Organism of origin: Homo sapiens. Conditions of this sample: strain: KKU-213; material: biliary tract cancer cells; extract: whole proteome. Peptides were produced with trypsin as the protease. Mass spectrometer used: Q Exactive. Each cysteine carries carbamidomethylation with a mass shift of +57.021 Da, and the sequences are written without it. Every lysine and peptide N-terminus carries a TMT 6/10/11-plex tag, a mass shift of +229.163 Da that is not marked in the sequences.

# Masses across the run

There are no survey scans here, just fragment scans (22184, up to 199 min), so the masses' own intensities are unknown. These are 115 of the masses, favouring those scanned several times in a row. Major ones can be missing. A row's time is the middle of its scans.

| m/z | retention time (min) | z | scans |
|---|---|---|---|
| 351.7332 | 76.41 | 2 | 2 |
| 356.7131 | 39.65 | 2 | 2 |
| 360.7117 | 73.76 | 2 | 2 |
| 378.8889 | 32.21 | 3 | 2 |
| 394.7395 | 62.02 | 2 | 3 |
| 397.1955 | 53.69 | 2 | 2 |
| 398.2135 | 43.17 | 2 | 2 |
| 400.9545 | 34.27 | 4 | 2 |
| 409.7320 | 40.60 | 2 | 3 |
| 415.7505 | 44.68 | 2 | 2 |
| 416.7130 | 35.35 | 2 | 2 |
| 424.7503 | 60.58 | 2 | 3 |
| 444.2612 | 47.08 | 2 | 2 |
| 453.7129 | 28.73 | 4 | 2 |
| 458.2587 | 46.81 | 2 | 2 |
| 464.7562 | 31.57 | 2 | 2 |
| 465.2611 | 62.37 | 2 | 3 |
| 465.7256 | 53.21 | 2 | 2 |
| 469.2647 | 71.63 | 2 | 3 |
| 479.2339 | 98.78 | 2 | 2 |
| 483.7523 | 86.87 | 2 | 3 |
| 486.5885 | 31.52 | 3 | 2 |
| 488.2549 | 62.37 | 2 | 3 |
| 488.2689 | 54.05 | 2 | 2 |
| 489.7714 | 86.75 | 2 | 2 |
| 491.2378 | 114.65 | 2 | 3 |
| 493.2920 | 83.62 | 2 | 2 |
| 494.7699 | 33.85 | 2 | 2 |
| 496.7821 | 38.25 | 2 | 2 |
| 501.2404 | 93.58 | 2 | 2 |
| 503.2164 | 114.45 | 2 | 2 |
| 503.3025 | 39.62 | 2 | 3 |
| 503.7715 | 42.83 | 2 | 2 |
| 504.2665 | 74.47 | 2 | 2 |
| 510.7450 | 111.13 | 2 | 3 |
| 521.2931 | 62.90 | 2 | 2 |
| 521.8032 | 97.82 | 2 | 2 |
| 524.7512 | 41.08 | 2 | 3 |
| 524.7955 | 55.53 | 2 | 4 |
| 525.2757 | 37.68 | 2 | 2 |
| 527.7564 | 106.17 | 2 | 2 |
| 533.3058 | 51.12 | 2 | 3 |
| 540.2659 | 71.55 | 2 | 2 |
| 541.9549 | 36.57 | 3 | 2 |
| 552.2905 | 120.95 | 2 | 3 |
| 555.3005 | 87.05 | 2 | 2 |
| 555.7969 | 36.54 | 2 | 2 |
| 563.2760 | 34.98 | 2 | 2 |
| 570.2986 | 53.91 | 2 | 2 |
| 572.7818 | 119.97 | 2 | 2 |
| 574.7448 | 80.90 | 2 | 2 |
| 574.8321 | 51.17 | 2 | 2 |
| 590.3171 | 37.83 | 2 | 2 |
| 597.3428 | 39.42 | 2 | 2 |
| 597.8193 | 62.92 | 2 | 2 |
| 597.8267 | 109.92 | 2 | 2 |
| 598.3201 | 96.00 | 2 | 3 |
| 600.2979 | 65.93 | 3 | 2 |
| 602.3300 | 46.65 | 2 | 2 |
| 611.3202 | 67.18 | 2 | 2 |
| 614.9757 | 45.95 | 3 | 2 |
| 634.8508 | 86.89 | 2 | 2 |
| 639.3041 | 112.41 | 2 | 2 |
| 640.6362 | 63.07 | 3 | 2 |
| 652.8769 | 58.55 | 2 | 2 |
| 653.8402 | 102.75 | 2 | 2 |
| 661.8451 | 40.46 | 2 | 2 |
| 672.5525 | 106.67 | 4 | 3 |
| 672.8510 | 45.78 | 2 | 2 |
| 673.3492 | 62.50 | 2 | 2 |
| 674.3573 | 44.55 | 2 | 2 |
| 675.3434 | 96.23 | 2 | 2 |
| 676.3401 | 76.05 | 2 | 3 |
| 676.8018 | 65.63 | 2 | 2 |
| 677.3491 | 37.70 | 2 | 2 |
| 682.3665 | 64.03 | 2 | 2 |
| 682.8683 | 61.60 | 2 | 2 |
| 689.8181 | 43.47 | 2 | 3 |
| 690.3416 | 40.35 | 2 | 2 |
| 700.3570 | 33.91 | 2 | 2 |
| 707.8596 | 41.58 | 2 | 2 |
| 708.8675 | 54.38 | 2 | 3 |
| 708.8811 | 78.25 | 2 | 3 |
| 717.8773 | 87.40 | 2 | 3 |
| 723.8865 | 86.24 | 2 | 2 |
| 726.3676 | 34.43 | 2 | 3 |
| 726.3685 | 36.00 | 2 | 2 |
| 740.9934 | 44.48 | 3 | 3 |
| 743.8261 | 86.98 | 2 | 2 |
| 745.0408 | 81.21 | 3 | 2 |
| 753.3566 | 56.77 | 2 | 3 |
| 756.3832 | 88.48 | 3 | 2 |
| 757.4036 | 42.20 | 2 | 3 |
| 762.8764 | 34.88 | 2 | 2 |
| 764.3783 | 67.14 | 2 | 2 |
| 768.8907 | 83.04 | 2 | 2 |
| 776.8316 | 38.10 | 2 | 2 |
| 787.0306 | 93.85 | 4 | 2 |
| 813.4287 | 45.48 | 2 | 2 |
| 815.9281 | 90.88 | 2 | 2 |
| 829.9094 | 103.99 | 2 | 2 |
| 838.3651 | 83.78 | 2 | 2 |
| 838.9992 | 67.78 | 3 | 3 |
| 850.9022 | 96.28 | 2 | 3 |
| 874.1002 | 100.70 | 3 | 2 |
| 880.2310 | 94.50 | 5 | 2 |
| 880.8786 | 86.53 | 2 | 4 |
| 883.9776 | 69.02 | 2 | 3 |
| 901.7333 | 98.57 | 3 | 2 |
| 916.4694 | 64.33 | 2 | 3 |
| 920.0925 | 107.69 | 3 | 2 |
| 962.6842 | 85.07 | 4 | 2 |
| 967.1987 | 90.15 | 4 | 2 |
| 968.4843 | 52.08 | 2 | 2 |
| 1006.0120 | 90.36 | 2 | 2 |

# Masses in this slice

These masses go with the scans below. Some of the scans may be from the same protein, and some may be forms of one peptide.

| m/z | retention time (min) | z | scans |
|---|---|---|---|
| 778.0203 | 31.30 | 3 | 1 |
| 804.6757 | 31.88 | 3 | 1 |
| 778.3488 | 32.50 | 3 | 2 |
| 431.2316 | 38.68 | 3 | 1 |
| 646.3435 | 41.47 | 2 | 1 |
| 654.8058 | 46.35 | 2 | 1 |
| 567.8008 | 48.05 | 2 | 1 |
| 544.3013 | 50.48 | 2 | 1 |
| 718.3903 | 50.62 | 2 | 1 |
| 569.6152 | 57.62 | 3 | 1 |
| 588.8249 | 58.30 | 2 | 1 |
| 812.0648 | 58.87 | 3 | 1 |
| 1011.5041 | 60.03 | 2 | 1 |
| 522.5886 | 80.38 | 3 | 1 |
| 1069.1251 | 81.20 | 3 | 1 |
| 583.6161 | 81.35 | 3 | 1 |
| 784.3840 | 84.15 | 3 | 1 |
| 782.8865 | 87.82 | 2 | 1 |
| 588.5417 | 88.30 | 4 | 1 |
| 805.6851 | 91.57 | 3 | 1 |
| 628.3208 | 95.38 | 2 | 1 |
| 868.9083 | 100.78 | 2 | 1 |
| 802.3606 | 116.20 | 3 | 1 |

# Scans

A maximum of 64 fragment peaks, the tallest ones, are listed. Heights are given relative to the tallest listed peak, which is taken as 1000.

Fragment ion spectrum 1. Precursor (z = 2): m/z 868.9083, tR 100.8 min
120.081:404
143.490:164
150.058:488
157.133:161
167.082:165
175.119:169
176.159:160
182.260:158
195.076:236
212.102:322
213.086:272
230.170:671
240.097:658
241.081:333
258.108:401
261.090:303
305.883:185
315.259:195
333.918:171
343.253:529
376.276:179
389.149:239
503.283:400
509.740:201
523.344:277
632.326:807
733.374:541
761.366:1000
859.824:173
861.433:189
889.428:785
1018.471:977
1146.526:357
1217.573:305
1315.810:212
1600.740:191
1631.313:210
Explained peaks: {"y1 +M": 150.06, "b1 +I": 343.25, "b2 +C": 503.28, "b3 +E": 632.33, "b4 +E": 761.37, "b5 +Q": 889.43, "b6 +E": 1018.47, "b7 +Q": 1146.53, "b8 +A": 1217.57, "y2-H2O": 261.09, "y3-H2O": 389.15, "a1": 315.26, "a4": 733.37, "a5": 861.43, "internal-EQ-H2O": 240.10, "internal-EQ": 258.11, "intact tag": 230.17}
Proposed sequence: ICEEQEQALQEM
Confidence in the match: 99%
Source protein: RUN and FYVE domain-containing protein 1 (RUFY1, Q96T51)

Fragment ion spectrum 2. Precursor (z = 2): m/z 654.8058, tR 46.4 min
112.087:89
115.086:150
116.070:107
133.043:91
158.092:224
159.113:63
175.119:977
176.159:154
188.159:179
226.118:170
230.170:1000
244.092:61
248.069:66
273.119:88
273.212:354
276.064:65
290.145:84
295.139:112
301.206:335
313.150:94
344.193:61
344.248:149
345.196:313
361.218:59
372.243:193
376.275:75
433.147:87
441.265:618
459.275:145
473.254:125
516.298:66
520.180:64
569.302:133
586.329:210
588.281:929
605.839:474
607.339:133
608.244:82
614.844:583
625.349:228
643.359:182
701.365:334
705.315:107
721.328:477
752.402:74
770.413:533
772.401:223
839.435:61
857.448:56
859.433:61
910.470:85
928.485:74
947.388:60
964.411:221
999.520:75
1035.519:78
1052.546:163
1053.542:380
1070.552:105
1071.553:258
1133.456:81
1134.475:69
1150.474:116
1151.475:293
Explained peaks: {"y1 +R": 175.12, "y2 +D": 290.15, "y5 +ASC": 608.24, "y6 +L": 721.33, "y8 +QD": 964.41, "b1 +D": 345.20, "b2 +Q": 473.25, "b3 +D": 588.28, "b4 +L": 701.37, "b5 +A": 772.40, "b6 +S": 859.43, "y1-NH3": 158.09, "y2-NH3": 273.12, "y3-NH3": 433.15, "y4-NH3": 520.18, "y8-NH3": 947.39, "imm R-NH3": 112.09, "imm C(cam)": 133.04, "intact tag": 230.17}
Proposed sequence: DQDLASCDR
Confidence in the match: 99%
Source protein: Putative RNA-binding protein Luc7-like 2 (LUC7L2, Q9Y383)

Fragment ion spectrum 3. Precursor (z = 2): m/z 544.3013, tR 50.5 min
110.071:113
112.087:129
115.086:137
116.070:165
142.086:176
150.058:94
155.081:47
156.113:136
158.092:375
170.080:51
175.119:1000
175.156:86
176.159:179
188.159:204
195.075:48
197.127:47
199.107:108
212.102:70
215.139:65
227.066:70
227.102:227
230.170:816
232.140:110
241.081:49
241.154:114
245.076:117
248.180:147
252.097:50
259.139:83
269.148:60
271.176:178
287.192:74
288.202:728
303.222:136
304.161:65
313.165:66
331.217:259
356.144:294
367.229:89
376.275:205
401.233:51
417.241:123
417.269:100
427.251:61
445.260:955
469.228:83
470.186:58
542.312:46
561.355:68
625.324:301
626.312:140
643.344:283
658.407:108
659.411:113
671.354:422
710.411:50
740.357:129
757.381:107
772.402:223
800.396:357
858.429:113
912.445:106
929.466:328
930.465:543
Explained peaks: {"y1 +R": 175.12, "y2 +L": 288.20, "y3 +E": 417.24, "y5 +PE": 643.34, "y6 +N": 757.38, "b1 +T": 331.22, "b2 +N": 445.26, "b3 +P": 542.31, "b4 +E": 671.35, "b5 +E": 800.40, "y1-NH3": 158.09, "y2-NH3": 271.18, "y5-H2O": 625.32, "y5-NH3": 626.31, "y5-H2O^2": 313.17, "y6-NH3": 740.36, "b2-H2O": 427.25, "a1": 303.22, "a2": 417.27, "a5": 772.40, "internal-PE-CO": 199.11, "internal-NP": 212.10, "internal-PE": 227.10, "internal-PEE": 356.14, "internal-PEEL": 469.23, "internal-NPEE": 470.19, "imm R-NH3": 112.09, "intact tag": 230.17}
Proposed sequence: TNPEELR
Confidence in the match: 99%
Source protein: TELO2-interacting protein 1 homolog (TTI1, O43156)

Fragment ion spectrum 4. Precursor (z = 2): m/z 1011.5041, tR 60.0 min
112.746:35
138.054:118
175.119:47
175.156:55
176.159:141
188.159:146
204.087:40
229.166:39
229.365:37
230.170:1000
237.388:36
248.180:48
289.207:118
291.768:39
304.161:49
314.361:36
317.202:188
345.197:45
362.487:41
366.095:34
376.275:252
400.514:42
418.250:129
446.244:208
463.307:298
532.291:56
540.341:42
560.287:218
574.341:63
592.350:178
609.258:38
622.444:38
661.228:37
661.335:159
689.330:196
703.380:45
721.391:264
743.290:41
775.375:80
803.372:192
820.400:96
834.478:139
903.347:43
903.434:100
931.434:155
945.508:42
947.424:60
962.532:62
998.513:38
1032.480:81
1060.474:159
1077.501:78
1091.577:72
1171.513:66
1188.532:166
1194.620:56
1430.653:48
Explained peaks: {"y1 +K": 376.28, "y2 +S": 463.31, "y3 +E": 592.35, "y4 +E": 721.39, "y5 +I": 834.48, "y6 +Q": 962.53, "y7 +E": 1091.58, "b1 +S": 317.20, "b2 +E": 446.24, "b3 +N": 560.29, "b4 +E": 689.33, "b5 +N": 803.37, "b6 +Q": 931.43, "b7 +E": 1060.47, "b8 +Q": 1188.53, "b10 +IE": 1430.65, "y3-H2O": 574.34, "y4-H2O": 703.38, "y6-NH3": 945.51, "b8-NH3": 1171.51, "a1": 289.21, "a2": 418.25, "a3": 532.29, "a4": 661.34, "a5": 775.38, "a6": 903.43, "a7": 1032.48, "intact tag": 230.17}
Proposed sequence: SENENQEQIEESK
Confidence in the match: 99%
Source protein: Protein disulfide-isomerase TMX3 (TMX3, Q96JJ7)

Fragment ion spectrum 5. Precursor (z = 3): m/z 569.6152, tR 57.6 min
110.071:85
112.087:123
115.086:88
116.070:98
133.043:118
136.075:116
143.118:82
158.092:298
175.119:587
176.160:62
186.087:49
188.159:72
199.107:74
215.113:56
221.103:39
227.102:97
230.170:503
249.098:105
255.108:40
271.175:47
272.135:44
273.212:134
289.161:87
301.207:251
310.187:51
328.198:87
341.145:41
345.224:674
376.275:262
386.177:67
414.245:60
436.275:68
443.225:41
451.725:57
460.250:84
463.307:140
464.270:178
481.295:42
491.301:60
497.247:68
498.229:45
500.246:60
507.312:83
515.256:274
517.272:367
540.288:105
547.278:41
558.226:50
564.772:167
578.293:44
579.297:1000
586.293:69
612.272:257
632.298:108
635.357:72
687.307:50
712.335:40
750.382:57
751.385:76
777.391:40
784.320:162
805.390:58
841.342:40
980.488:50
Explained peaks: {"y1 +R": 175.12, "y3 +GL": 345.22, "y4 +N[+0.9840]": 460.25, "y5 +G": 517.27, "y6 +N[+0.9840]": 632.30, "y8^2 +NR": 451.73, "y10^2 +PE": 564.77, "b1 +A": 301.21, "b2 +Y": 464.27, "b3 +D": 579.30, "b5 +PE": 805.39, "y1-NH3": 158.09, "y2-NH3": 271.18, "y3-NH3": 328.20, "y4-NH3": 443.23, "y5-NH3": 500.25, "a1": 273.21, "a2": 436.28, "internal-PE-CO": 199.11, "internal-PE": 227.10, "internal-RN[+0.9840]": 272.14, "internal-PEN": 341.15, "internal-NRN[+0.9840]": 386.18, "internal-PENR": 497.25, "internal-PENRN[+0.9840]": 612.27, "imm R-NH3": 112.09, "imm Y": 136.08, "intact tag": 230.17}
Proposed sequence: AYDPENRN[+0.9840]GN[+0.9840]GLR
Confidence in the match: 99%
Source protein: Desmocollin-3 (DSC3, Q14574), a common contaminant

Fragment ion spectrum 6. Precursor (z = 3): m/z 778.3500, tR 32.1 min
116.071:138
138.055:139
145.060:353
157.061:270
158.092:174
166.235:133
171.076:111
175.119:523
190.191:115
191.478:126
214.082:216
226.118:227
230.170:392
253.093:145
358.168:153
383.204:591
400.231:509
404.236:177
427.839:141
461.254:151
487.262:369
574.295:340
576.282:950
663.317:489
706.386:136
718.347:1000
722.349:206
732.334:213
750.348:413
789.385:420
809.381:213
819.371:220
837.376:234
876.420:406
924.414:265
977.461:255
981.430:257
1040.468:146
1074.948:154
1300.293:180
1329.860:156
Explained peaks: {"y1 +R": 175.12, "y4 +PGA": 400.23, "y5 +S": 487.26, "y6 +S": 574.30, "y8 +GS": 718.35, "y9 +A": 789.39, "y10 +S": 876.42, "y11 +T": 977.46, "b2 +SS": 404.24, "b3 +G": 461.25, "b4 +N[+0.9840]": 576.28, "b5 +S": 663.32, "b6 +S": 750.35, "b7 +S": 837.38, "b8 +S": 924.41, "b9 +G": 981.43, "y1-NH3": 158.09, "y4-NH3": 383.20, "b6-H2O": 732.33, "b7-H2O": 819.37, "a6": 722.35, "a7": 809.38, "internal-SG": 145.06, "internal-PGA": 226.12, "intact tag": 230.17}
Proposed sequence: SSGN[+0.9840]SSSSGSGSGSTSAGSSSPGAR
Confidence in the match: 98%
Source protein: Aspartyl/asparaginyl beta-hydroxylase (ASPH, Q12797)

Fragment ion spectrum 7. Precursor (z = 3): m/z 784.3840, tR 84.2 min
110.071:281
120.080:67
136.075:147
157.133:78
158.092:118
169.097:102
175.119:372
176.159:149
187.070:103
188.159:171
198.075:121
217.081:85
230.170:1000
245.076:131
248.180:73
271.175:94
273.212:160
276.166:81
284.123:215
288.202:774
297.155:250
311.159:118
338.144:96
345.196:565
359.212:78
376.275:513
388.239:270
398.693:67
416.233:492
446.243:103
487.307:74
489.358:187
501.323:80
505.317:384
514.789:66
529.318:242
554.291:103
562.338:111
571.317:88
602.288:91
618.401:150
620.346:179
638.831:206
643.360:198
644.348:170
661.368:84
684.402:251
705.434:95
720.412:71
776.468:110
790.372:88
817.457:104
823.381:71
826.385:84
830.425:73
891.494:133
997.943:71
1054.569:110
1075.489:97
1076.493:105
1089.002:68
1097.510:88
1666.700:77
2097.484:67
Explained peaks: {"y1 +K": 376.28, "y2 +E": 505.32, "y3 +D": 620.35, "y8^2": 638.83, "y11^2 +GMD": 790.37, "b1 +D": 345.20, "b2 +A": 416.23, "b3 +I": 529.32, "b4 +N": 643.36, "b8": 1075.49, "y2-H2O": 487.31, "a2": 388.24, "a3": 501.32, "intact tag": 230.17, "b8 M+1": 1076.49}
Proposed sequence: DAINQ[+0.9840]GMDEELERDEK
Confidence in the match: 60%
Competing matches: DAIN[+0.9840]QGMDEELERDEK [40%]
The doubt is over which residue is modified.
Source protein: Pyruvate dehydrogenase E1 component subunit beta, mitochondrial (PDHB, P11177)

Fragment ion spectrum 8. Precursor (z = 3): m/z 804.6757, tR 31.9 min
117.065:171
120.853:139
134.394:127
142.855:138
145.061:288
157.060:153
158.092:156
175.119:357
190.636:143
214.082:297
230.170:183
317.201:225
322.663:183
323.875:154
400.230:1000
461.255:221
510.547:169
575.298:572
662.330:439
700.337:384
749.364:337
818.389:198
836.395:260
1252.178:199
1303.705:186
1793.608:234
Compared with scan 6, the neutral mass is about 78.98 Da heavier. The peaks in common include that scan's b3, y1 and y4.
Explained peaks: {"y1 +R": 175.12, "y4 +PGA": 400.23, "b1 +S": 317.20, "b3 +SG": 461.26, "b4 +N": 575.30, "b5 +S": 662.33, "b6 +S": 749.36, "b7 +S": 836.40, "y1-NH3": 158.09, "y8-H3PO4": 700.34, "b7-H2O": 818.39, "internal-SG-CO": 117.07, "internal-SG": 145.06, "intact tag": 230.17}
Proposed sequence: SSGNSSSSGSGSGSTSAGSSS[+79.9663]PGAR
Confidence in the match: 65%
Competing matches: SSGNSSSSGSGSGSTSAGS[+79.9663]SSPGAR [10%]; SSGNSSSSGSGSGSTSAGSS[+79.9663]SPGAR [10%]
The doubt is over which residue is modified.
Source protein: Aspartyl/asparaginyl beta-hydroxylase (ASPH, Q12797)

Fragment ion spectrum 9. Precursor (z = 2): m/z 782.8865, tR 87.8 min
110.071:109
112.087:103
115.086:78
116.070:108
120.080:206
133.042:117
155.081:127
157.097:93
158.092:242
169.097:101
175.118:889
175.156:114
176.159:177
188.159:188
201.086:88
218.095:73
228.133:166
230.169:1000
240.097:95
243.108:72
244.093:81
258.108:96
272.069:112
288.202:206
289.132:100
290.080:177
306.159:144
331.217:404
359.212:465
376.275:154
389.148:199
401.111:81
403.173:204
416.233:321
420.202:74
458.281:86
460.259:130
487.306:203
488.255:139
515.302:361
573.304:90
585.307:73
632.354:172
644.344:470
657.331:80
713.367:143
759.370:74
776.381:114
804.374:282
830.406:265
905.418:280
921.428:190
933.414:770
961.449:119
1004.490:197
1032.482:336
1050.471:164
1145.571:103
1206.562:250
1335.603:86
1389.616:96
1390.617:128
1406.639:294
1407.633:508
Explained peaks: {"y1 +R": 175.12, "y2 +M": 306.16, "y3 +N": 420.20, "y5 +VI": 632.35, "y7 +CE": 921.43, "y8 +E": 1050.47, "y10 +GV": 1206.56, "b1 +E": 359.21, "b2 +G": 416.23, "b3 +V": 515.30, "b4 +E": 644.34, "b5 +C": 804.37, "b6 +E": 933.41, "b7 +V": 1032.48, "b8 +I": 1145.57, "y1-NH3": 158.09, "y2-NH3": 289.13, "y3-NH3": 403.17, "a1": 331.22, "a3": 487.31, "a5": 776.38, "a6": 905.42, "a7": 1004.49, "internal-GV": 157.10, "internal-IN": 228.13, "internal-EC-H2O": 272.07, "internal-EC": 290.08, "internal-VEC": 389.15, "imm R-NH3": 112.09, "imm C(cam)": 133.04, "intact tag": 230.17}
Proposed sequence: EGVECEVINMR
Confidence in the match: 99%
Source protein: Pyruvate dehydrogenase E1 component subunit beta, mitochondrial (PDHB, P11177)

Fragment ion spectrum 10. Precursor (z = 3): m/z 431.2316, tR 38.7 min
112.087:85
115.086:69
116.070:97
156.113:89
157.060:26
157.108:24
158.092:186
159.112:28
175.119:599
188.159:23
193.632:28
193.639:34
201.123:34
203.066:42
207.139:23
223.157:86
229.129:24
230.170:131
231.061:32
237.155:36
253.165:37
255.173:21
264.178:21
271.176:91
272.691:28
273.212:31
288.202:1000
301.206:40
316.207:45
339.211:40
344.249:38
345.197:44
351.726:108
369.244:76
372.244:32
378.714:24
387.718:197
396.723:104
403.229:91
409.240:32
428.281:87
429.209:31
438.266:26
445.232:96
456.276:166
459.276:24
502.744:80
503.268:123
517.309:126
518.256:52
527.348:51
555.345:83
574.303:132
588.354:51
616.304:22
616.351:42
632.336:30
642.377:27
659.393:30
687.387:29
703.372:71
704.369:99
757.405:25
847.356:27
Explained peaks: {"y1 +R": 175.12, "y2 +I": 288.20, "y3 +D": 403.23, "y4 +N[+0.9840]": 518.26, "b1^2 +R": 193.64, "b2^2 +S": 237.16, "b5^2 +VSD": 387.72, "b6^2 +N[+0.9840]": 445.23, "b7^2 +D": 502.74, "y1-H2O": 157.11, "y1-NH3": 158.09, "y2-NH3": 271.18, "b2-NH3": 456.28, "b3-NH3": 555.35, "b4-NH3": 642.38, "b5-NH3": 757.41, "b5-H2O^2": 378.71, "internal-SD": 203.07, "internal-DN[+0.9840]": 231.06, "imm R-NH3": 112.09, "intact tag": 230.17}
Proposed sequence: RSVSDN[+0.9840]DIR
Confidence in the match: 99%
Source protein: Transitional endoplasmic reticulum ATPase (VCP, P55072)

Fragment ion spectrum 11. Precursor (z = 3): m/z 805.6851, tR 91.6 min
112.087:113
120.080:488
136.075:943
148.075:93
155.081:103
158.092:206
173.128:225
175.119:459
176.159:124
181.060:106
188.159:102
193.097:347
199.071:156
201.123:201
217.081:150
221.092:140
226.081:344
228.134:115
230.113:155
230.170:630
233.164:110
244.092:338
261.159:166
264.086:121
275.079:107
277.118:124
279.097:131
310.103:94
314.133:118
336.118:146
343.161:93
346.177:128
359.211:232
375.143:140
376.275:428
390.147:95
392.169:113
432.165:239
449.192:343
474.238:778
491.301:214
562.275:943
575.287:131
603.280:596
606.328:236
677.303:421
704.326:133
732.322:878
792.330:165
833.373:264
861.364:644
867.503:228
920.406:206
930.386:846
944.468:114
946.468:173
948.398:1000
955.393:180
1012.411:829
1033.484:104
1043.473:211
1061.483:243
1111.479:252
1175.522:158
Explained peaks: {"y1 +R": 175.12, "y3 +GC": 392.17, "y4 +G": 449.19, "y5 +I": 562.28, "y6 +D": 677.30, "y7 +D": 792.33, "y8 +Y": 955.39, "y9 +G": 1012.41, "y10 +V": 1111.48, "b1 +E": 359.21, "b2 +D": 474.24, "b3 +E": 603.28, "b4 +E": 732.32, "b5 +E": 861.36, "b6 +S": 948.40, "b7 +L": 1061.48, "b8 +N": 1175.52, "y1-NH3": 158.09, "y3-NH3": 375.14, "y4-NH3": 432.17, "b6-H2O": 930.39, "b7-H2O": 1043.47, "a3": 575.29, "a4": 704.33, "a5": 833.37, "a6": 920.41, "a7": 1033.48, "internal-SL-CO": 173.13, "internal-GY-CO": 193.10, "internal-ES-H2O": 199.07, "internal-SL": 201.12, "internal-ES": 217.08, "internal-GY": 221.09, "internal-NE-H2O": 226.08, "internal-LN": 228.13, "internal-NE": 244.09, "internal-GGC": 275.08, "internal-YD": 279.10, "internal-GYD": 336.12, "internal-NEV": 343.16, "imm R-NH3": 112.09, "imm Y": 136.08, "intact tag": 230.17}
Proposed sequence: EDEEESLNEVGYDDIGGCR
Confidence in the match: 99%
Source protein: Transitional endoplasmic reticulum ATPase (VCP, P55072)

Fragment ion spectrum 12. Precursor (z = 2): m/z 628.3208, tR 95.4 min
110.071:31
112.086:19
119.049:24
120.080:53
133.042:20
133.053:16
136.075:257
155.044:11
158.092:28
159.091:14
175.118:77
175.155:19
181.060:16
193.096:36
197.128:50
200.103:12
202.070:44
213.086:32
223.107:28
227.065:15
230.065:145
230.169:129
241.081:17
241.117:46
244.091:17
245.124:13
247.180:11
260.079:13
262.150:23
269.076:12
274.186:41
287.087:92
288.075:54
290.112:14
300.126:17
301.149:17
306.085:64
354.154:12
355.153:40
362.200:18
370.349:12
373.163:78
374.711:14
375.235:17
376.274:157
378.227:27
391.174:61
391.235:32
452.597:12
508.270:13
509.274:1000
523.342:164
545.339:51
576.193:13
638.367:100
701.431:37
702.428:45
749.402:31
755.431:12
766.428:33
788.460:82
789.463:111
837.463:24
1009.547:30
Explained peaks: no assignments
Proposed sequence: no confident match

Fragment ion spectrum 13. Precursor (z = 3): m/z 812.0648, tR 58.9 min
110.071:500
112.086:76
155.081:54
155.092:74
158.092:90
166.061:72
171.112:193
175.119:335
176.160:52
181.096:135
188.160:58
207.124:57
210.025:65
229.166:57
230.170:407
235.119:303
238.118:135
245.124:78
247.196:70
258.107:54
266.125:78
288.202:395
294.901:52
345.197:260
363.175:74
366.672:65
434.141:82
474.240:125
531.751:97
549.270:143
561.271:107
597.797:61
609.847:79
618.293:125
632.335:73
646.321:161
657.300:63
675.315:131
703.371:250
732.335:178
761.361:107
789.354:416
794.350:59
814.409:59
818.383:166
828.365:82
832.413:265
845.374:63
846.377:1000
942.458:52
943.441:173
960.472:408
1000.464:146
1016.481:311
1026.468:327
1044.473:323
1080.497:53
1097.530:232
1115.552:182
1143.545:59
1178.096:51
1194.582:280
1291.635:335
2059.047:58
Explained peaks: {"y1 +R": 175.12, "y2 +L": 288.20, "y6": 632.34, "y7 +A": 703.37, "y8 +E": 832.41, "y9 +Q": 960.47, "y10 +H": 1097.53, "y10^2": 549.27, "y11 +P": 1194.58, "y11^2": 597.80, "y12 +P": 1291.64, "y12^2": 646.32, "b1 +D": 345.20, "b2 +E": 474.24, "b3 +S": 561.27, "b4 +G": 618.29, "b5 +G": 675.32, "b6 +G": 732.34, "b7 +G": 789.35, "b8 +G": 846.38, "b10 +PT": 1044.47, "b11 +V": 1143.55, "y1-NH3": 158.09, "y8-H2O": 814.41, "y9-H2O": 942.46, "y10-NH3": 1080.50, "b5-H2O": 657.30, "b8-H2O": 828.37, "b10-H2O": 1026.47, "b20-H2O^2": 1000.46, "a7": 761.36, "a8": 818.38, "a10": 1016.48, "a11": 1115.55, "internal-GP": 155.08, "internal-PH-CO": 207.12, "internal-PH": 235.12, "internal-QE": 258.11, "internal-HQ": 266.13, "internal-PHQ": 363.18, "imm H": 110.07, "imm R-NH3": 112.09, "intact tag": 230.17}
Proposed sequence: DESGGGGGPTVPPHQEAASGELR
Confidence in the match: 99%
Source protein: 7SK snRNA methylphosphate capping enzyme (MEPCE, Q7L2J0)

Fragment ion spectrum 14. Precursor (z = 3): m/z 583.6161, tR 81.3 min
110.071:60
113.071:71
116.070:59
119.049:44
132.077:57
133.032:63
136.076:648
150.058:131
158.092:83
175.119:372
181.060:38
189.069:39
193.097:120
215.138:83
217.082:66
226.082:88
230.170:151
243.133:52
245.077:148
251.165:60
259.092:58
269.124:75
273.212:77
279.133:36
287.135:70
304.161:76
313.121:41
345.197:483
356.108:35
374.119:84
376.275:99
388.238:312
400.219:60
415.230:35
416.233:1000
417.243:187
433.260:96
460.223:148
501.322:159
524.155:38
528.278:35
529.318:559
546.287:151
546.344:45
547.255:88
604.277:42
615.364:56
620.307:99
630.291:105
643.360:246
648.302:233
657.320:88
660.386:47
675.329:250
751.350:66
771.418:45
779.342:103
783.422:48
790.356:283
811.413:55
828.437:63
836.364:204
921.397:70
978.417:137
Explained peaks: {"y1 +R": 175.12, "y2 +E": 304.16, "y3 +L": 417.24, "y4 +E": 546.29, "y5 +E": 675.33, "y6 +D": 790.36, "y7 +M": 921.40, "y8 +G": 978.42, "b1 +D": 345.20, "b2 +A": 416.23, "b3 +I": 529.32, "b4 +N": 643.36, "b5 +Q": 771.42, "b6 +G": 828.44, "y1-NH3": 158.09, "y2-NH3": 287.14, "y3-NH3": 400.22, "y4-H2O": 528.28, "y5-H2O": 657.32, "b6-NH3": 811.41, "a2": 388.24, "a3": 501.32, "a4": 615.36, "internal-GM": 189.07, "internal-EL-CO": 215.14, "internal-DE-CO": 217.08, "internal-EL": 243.13, "internal-DE": 245.08, "internal-EE": 259.09, "internal-DEE-H2O": 356.11, "internal-DEE": 374.12, "intact tag": 230.17}
Proposed sequence: DAINQGMDEELER
Confidence in the match: 99%
Source protein: Pyruvate dehydrogenase E1 component subunit beta, mitochondrial (PDHB, P11177)

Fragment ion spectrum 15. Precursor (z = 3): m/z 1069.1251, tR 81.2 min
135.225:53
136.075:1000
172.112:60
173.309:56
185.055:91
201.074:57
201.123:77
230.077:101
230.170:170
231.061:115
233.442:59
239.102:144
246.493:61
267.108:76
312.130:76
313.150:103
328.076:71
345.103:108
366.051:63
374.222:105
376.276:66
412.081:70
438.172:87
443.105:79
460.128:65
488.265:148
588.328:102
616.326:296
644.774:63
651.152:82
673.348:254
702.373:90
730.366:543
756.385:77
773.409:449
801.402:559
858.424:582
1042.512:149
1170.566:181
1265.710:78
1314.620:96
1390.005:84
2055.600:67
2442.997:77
Explained peaks: {"y2 +YG": 239.10, "b2 +SG": 374.22, "b3 +N": 488.27, "b4 +Q": 616.33, "b5 +G": 673.35, "b6 +G": 730.37, "b7 +A": 801.40, "b8 +G": 858.42, "b10 +PS": 1042.51, "b11 +Q": 1170.57, "b13 +GS": 1314.62, "a4": 588.33, "a6": 702.37, "a7": 773.41, "internal-DN": 230.08, "internal-DD": 231.06, "internal-PSQ": 313.15, "internal-DND": 345.10, "internal-DNDD": 460.13, "imm Y": 136.08, "intact tag": 230.17}
Proposed sequence: SGNQGGAGPSQGSGGGTGGSVYTEDNDDDLYG
Confidence in the match: 90%
Source protein: Transitional endoplasmic reticulum ATPase (VCP, P55072)

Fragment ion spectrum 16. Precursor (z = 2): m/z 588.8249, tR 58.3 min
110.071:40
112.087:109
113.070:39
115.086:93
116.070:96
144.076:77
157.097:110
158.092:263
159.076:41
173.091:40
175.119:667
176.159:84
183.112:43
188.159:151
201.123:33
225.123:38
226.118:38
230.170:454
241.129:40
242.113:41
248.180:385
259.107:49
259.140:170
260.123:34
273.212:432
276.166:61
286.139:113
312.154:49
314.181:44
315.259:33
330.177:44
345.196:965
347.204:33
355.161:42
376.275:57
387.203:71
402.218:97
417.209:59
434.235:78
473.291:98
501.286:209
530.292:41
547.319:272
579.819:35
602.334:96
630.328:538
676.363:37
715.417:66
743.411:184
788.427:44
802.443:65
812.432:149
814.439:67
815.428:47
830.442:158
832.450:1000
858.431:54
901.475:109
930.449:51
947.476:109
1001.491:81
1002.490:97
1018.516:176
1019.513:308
Explained peaks: {"y1 +R": 175.12, "y2 +T": 276.17, "y3 +A": 347.20, "y4 +S": 434.24, "y5 +L": 547.32, "y6 +E": 676.36, "y8 +GV": 832.45, "b1 +N[+0.9840]": 345.20, "b2 +G": 402.22, "b3 +V": 501.29, "b4 +E": 630.33, "b5 +L": 743.41, "b6 +S": 830.44, "b7 +A": 901.48, "y1-NH3": 158.09, "y2-NH3": 259.14, "y3-NH3": 330.18, "y4-NH3": 417.21, "y5-NH3": 530.29, "y8-H2O": 814.44, "y8-NH3": 815.43, "b6-H2O": 812.43, "a3": 473.29, "a4": 602.33, "a5": 715.42, "prec-H2O^2": 579.82, "internal-GV": 157.10, "internal-SA": 159.08, "internal-AT": 173.09, "internal-LS-H2O": 183.11, "internal-LS": 201.12, "internal-SAT-H2O": 242.11, "internal-SAT": 260.12, "internal-GVE": 286.14, "imm R-NH3": 112.09, "intact tag": 230.17}
Proposed sequence: N[+0.9840]GVELSATR
Confidence in the match: 99%
Source protein: Neuroplastin (NPTN, Q9Y639)

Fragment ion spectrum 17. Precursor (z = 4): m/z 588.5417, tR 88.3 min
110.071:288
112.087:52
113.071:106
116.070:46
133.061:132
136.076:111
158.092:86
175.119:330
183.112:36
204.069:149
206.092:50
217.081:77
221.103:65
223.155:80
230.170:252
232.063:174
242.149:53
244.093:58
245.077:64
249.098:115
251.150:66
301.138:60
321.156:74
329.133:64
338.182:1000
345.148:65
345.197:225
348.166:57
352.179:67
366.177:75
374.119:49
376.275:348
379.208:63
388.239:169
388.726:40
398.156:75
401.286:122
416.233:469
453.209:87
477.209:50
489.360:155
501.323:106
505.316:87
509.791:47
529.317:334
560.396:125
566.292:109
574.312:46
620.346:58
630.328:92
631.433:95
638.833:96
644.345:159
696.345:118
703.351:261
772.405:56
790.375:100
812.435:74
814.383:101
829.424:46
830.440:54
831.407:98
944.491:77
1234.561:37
Relative to scan 14, this peptide measures about 602.31 Da heavier. The peaks in common include scan 14's b1, b2 and b3.
Explained peaks: {"y1 +K": 376.28, "y2 +E": 505.32, "y3 +D": 620.35, "y4^2 +R": 388.73, "y6^2 +LE": 509.79, "y7^2 +E": 574.31, "y8^2 +E": 638.83, "y9^2 +D": 696.35, "y11^2 +GM": 790.38, "b1 +D": 345.20, "b2 +A": 416.23, "b3 +I": 529.32, "b4 +N[+0.9840]": 644.35, "b5 +Q": 772.41, "b6 +G": 829.42, "a2": 388.24, "a3": 501.32, "internal-DEE": 374.12, "imm R-NH3": 112.09, "intact tag": 230.17}
Proposed sequence: DAIN[+0.9840]QGMDEELERDEK
Confidence in the match: 95%
Source protein: Pyruvate dehydrogenase E1 component subunit beta, mitochondrial (PDHB, P11177)

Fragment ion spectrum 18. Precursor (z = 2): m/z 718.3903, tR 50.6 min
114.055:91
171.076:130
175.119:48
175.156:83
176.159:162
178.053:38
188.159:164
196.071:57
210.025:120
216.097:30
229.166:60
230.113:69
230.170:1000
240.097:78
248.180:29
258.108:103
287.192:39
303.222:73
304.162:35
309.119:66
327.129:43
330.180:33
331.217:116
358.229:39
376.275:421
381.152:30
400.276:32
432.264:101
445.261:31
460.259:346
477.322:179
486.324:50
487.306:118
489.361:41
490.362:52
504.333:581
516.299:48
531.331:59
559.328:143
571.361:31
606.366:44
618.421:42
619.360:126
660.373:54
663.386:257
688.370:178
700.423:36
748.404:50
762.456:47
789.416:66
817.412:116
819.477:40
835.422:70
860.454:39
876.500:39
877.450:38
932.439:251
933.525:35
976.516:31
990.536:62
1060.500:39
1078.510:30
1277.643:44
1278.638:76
Explained peaks: {"y1 +K": 376.28, "y2 +Q": 504.33, "y3 +N[+0.9840]": 619.36, "y4 +E": 748.40, "y5 +E": 877.45, "y6 +V": 976.52, "b1 +T": 331.22, "b2 +E": 460.26, "b3 +V": 559.33, "b4 +E": 688.37, "b5 +E": 817.41, "b6 +N[+0.9840]": 932.44, "b7 +Q": 1060.50, "y2-H2O": 486.32, "y2-NH3": 487.31, "a1": 303.22, "a2": 432.26, "a3": 531.33, "a4": 660.37, "a5": 789.42, "intact tag": 230.17}
Proposed sequence: TEVEEN[+0.9840]QK
Confidence in the match: 99%
Source protein: UDP-glucose:glycoprotein glucosyltransferase 1 (UGGT1, Q9NYU2)

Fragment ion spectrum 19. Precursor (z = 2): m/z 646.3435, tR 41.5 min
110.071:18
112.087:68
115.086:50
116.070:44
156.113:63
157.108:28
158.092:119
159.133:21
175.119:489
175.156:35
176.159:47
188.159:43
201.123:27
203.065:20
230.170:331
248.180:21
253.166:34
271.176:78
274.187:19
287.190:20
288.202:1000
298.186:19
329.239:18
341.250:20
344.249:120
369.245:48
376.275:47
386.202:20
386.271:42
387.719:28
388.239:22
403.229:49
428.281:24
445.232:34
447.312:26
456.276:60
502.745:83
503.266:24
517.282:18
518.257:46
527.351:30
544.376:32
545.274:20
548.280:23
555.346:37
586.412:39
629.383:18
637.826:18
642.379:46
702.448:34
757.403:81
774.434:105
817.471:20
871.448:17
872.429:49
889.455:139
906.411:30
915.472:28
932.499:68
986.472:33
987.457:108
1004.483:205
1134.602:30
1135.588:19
The same neutral mass as scan 10, at another charge, but 3 min later. Recurring here: that scan's b5^2, b6^2, b7^2, y1, y2, y3 and y4.
Explained peaks: {"y1 +R": 175.12, "y2 +I": 288.20, "y3 +D": 403.23, "y4 +N[+0.9840]": 518.26, "y8": 906.41, "b1 +R": 386.27, "b5": 774.43, "b5^2": 387.72, "b6 +N[+0.9840]": 889.46, "b6^2": 445.23, "b7 +D": 1004.48, "b7^2": 502.75, "y1-H2O": 157.11, "y1-NH3": 158.09, "y2-NH3": 271.18, "y3-NH3": 386.20, "b2-NH3": 456.28, "b3-NH3": 555.35, "b4-NH3": 642.38, "b5-NH3": 757.40, "b6-H2O": 871.45, "b6-NH3": 872.43, "b7-H2O": 986.47, "b7-NH3": 987.46, "a3": 544.38, "prec-NH3^2": 637.83, "internal-SD": 203.07, "imm R-NH3": 112.09, "intact tag": 230.17}
Proposed sequence: RSVSDN[+0.9840]DIR
Confidence in the match: 99%
Source protein: Transitional endoplasmic reticulum ATPase (VCP, P55072)

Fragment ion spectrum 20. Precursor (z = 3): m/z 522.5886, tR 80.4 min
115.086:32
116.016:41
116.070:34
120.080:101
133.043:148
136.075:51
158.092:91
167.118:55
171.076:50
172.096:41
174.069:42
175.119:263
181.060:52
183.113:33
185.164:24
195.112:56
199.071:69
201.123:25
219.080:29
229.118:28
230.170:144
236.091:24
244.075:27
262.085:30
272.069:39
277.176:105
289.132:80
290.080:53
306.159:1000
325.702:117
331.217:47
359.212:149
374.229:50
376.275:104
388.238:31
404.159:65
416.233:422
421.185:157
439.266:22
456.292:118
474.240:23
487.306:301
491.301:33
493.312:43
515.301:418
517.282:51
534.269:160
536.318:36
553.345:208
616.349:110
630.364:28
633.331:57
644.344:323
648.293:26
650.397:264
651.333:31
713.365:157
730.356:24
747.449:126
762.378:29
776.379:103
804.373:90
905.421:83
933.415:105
Against scan 9, this peptide measures about 0.99 Da heavier. Recurring here: that scan's b1, b2, b3, b4, b5, b6, y1 and y2. Moved by the same mass: that scan's y3 to 421.19, y5 to 633.33.
Explained peaks: {"y1 +R": 175.12, "y2 +M": 306.16, "y3 +N[+0.9840]": 421.19, "y4 +I": 534.27, "y5 +V": 633.33, "y6 +E": 762.38, "b1 +E": 359.21, "b2 +G": 416.23, "b3 +V": 515.30, "b4 +E": 644.34, "b5 +C": 804.37, "b6 +E": 933.42, "y1-NH3": 158.09, "y2-NH3": 289.13, "y3-NH3": 404.16, "a1": 331.22, "a2": 388.24, "a3": 487.31, "a4": 616.35, "a5": 776.38, "a6": 905.42, "internal-VE-CO": 201.12, "internal-VE": 229.12, "internal-EC-CO": 262.09, "internal-EC-H2O": 272.07, "internal-EC": 290.08, "imm C(cam)": 133.04, "intact tag": 230.17}
Proposed sequence: EGVECEVIN[+0.9840]MR
Confidence in the match: 99%
Source protein: Pyruvate dehydrogenase E1 component subunit beta, mitochondrial (PDHB, P11177)

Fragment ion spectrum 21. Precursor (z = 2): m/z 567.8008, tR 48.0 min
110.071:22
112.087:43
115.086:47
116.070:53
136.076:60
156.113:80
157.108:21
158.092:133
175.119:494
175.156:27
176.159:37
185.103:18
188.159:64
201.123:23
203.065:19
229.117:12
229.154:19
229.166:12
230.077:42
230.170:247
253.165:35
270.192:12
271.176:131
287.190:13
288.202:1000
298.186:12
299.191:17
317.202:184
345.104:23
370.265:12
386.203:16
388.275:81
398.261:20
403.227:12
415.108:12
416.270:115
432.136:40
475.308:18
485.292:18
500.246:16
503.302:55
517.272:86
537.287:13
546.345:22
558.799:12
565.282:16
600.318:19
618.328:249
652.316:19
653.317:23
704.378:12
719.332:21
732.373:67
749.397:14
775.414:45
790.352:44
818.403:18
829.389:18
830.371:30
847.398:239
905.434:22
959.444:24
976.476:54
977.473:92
Compared with scan 19, the neutral mass is about 157.09 Da lighter. The peaks in common include scan 19's y1, y2 and y3. Shifted by that mass: scan 19's b6 to 732.37 (b5 here), b7 to 847.40 (b6 here).
Explained peaks: {"y1 +R": 175.12, "y2 +I": 288.20, "y3 +D": 403.23, "y4 +N": 517.27, "y6 +SD": 719.33, "y7 +V": 818.40, "b1 +S": 317.20, "b2 +V": 416.27, "b3 +S": 503.30, "b4 +D": 618.33, "b5 +N": 732.37, "b6 +D": 847.40, "y1-H2O": 157.11, "y1-NH3": 158.09, "y2-H2O": 270.19, "y2-NH3": 271.18, "y3-NH3": 386.20, "y4-NH3": 500.25, "b2-H2O": 398.26, "b3-H2O": 485.29, "b4-H2O": 600.32, "b6-H2O": 829.39, "b6-NH3": 830.37, "a2": 388.28, "a3": 475.31, "a5": 704.38, "prec-H2O^2": 558.80, "internal-DI-CO": 201.12, "internal-SD": 203.07, "internal-DI": 229.12, "internal-DN": 230.08, "internal-DND": 345.10, "internal-SDND": 432.14, "imm R-NH3": 112.09, "intact tag": 230.17}
Proposed sequence: SVSDNDIR
Confidence in the match: 99%
Source protein: Transitional endoplasmic reticulum ATPase (VCP, P55072)

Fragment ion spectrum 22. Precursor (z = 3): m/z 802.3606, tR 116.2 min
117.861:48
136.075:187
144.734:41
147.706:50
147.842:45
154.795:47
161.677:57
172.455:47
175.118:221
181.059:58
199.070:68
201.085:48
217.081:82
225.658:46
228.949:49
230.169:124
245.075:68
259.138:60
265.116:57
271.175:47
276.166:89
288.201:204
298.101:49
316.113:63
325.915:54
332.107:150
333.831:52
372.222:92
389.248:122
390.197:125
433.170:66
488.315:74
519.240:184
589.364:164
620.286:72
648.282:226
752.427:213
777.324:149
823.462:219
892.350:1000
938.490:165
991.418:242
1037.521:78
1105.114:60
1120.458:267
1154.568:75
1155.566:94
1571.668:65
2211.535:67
Explained peaks: {"y1 +R": 175.12, "y2 +T": 276.17, "y3 +L": 389.25, "y4 +V": 488.32, "y5 +T": 589.36, "y6 +Y": 752.43, "y7 +A": 823.46, "y8 +D": 938.49, "y10 +SE": 1154.57, "b1 +C": 390.20, "b2 +E": 519.24, "b3 +E": 648.28, "b4 +E": 777.32, "b5 +D": 892.35, "b6 +V": 991.42, "b7 +E": 1120.46, "y2-NH3": 259.14, "y3-NH3": 372.22, "a3": 620.29, "internal-SE-H2O": 199.07, "internal-SE": 217.08, "internal-ED": 245.08, "internal-YT": 265.12, "internal-EDA-H2O": 298.10, "internal-EDA": 316.11, "internal-SED": 332.11, "imm Y": 136.08, "intact tag": 230.17, "y10 M+1": 1155.57}
Proposed sequence: CEEEDVEMSEDAYTVLTR
Confidence in the match: 99%
Source protein: RuvB-like 2 (RUVBL2, Q9Y230)

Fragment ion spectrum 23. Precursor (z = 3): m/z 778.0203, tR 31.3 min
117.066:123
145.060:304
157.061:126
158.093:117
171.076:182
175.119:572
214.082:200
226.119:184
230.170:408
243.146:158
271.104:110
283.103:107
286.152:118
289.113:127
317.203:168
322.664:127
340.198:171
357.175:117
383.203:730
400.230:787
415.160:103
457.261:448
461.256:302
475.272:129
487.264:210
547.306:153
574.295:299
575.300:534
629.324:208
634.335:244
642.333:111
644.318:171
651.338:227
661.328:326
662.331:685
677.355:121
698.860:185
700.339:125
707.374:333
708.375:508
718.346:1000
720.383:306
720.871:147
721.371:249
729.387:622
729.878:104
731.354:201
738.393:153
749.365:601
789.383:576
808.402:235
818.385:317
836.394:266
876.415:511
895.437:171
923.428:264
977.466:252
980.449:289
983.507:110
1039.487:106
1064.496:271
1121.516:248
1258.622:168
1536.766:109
Compared with scan 6, the neutral mass is about 0.99 Da lighter. Recurring here: that scan's y1, y4, y5, y6, y8, y9, y10 and y11. Shifted by that mass: that scan's b4 to 575.30, b5 to 662.33, b6 to 749.37, b7 to 836.39, b8 to 923.43.
Explained peaks: {"y1 +R": 175.12, "y4 +PGA": 400.23, "y5 +S": 487.26, "y6 +S": 574.30, "y7 +S": 661.33, "y8 +G": 718.35, "y9 +A": 789.38, "y10 +S": 876.42, "y11 +T": 977.47, "y12 +S": 1064.50, "y13 +G": 1121.52, "b1 +S": 317.20, "b3 +SG": 461.26, "b4 +N": 575.30, "b5 +S": 662.33, "b6 +S": 749.37, "b7 +S": 836.39, "b8 +S": 923.43, "b9 +G": 980.45, "y1-NH3": 158.09, "y3-NH3": 286.15, "y4-NH3": 383.20, "y8-H2O": 700.34, "b5-H2O": 644.32, "b6-H2O": 731.35, "b7-H2O": 818.39, "a4": 547.31, "a5": 634.34, "a6": 721.37, "a7": 808.40, "a8": 895.44, "internal-SG-CO": 117.07, "internal-SG": 145.06, "internal-PGA": 226.12, "internal-NSS-H2O": 271.10, "internal-NSS": 289.11, "intact tag": 230.17}
Proposed sequence: SSGNSSSSGSGSGSTSAGSSSPGAR
Confidence in the match: 99%
Source protein: Aspartyl/asparaginyl beta-hydroxylase (ASPH, Q12797)

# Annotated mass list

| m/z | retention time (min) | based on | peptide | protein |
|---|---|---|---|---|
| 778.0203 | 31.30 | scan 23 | SSGNSSSSGSGSGSTSAGSSSPGAR | ASPH |
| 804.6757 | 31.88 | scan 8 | SSGNSSSSGSGSGSTSAGSSS[+79.9663]PGAR (site uncertain) | ASPH |
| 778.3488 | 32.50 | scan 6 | SSGN[+0.9840]SSSSGSGSGSTSAGSSSPGAR | ASPH |
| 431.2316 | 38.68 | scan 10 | RSVSDN[+0.9840]DIR | VCP |
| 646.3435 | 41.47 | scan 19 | RSVSDN[+0.9840]DIR | VCP |
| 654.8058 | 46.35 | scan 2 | DQDLASCDR | LUC7L2 |
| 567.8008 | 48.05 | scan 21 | SVSDNDIR | VCP |
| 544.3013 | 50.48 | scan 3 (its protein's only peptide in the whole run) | TNPEELR | TTI1 (rests on one peptide) |
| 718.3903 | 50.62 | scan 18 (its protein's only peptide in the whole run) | TEVEEN[+0.9840]QK | UGGT1 (rests on one peptide) |
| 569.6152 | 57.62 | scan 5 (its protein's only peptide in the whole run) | AYDPENRN[+0.9840]GN[+0.9840]GLR | DSC3, a contaminant (rests on one peptide) |
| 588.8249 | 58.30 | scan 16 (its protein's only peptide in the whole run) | N[+0.9840]GVELSATR | NPTN (rests on one peptide) |
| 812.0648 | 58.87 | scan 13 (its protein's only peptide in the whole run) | DESGGGGGPTVPPHQEAASGELR | MEPCE (rests on one peptide) |
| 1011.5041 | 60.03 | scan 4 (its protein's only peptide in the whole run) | SENENQEQIEESK | TMX3 (rests on one peptide) |
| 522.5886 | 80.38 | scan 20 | EGVECEVIN[+0.9840]MR | PDHB |
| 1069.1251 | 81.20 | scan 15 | SGNQGGAGPSQGSGGGTGGSVYTEDNDDDLYG | VCP |
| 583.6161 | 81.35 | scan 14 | DAINQGMDEELER | PDHB |
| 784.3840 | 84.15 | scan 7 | DAINQ[+0.9840]GMDEELERDEK (site uncertain) | PDHB |
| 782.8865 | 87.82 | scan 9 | EGVECEVINMR | PDHB |
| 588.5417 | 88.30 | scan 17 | DAIN[+0.9840]QGMDEELERDEK | PDHB |
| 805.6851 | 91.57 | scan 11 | EDEEESLNEVGYDDIGGCR | VCP |
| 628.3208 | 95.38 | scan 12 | no label | - |
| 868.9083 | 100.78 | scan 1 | ICEEQEQALQEM | RUFY1 |
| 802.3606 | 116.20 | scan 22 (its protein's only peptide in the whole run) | CEEEDVEMSEDAYTVLTR | RUVBL2 (rests on one peptide) |

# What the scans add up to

- Scans 7, 9, 14, 17 and 20: 3 peptides of Pyruvate dehydrogenase E1 component subunit beta, mitochondrial (PDHB, P11177). These scans cover residues 37-52 and 259-269 of its 359 residues.
- Scans 10, 11, 15, 19 and 21: 4 peptides of Transitional endoplasmic reticulum ATPase (VCP, P55072). These scans cover residues 192-210, 745-753 and 775-806 of its 806 residues.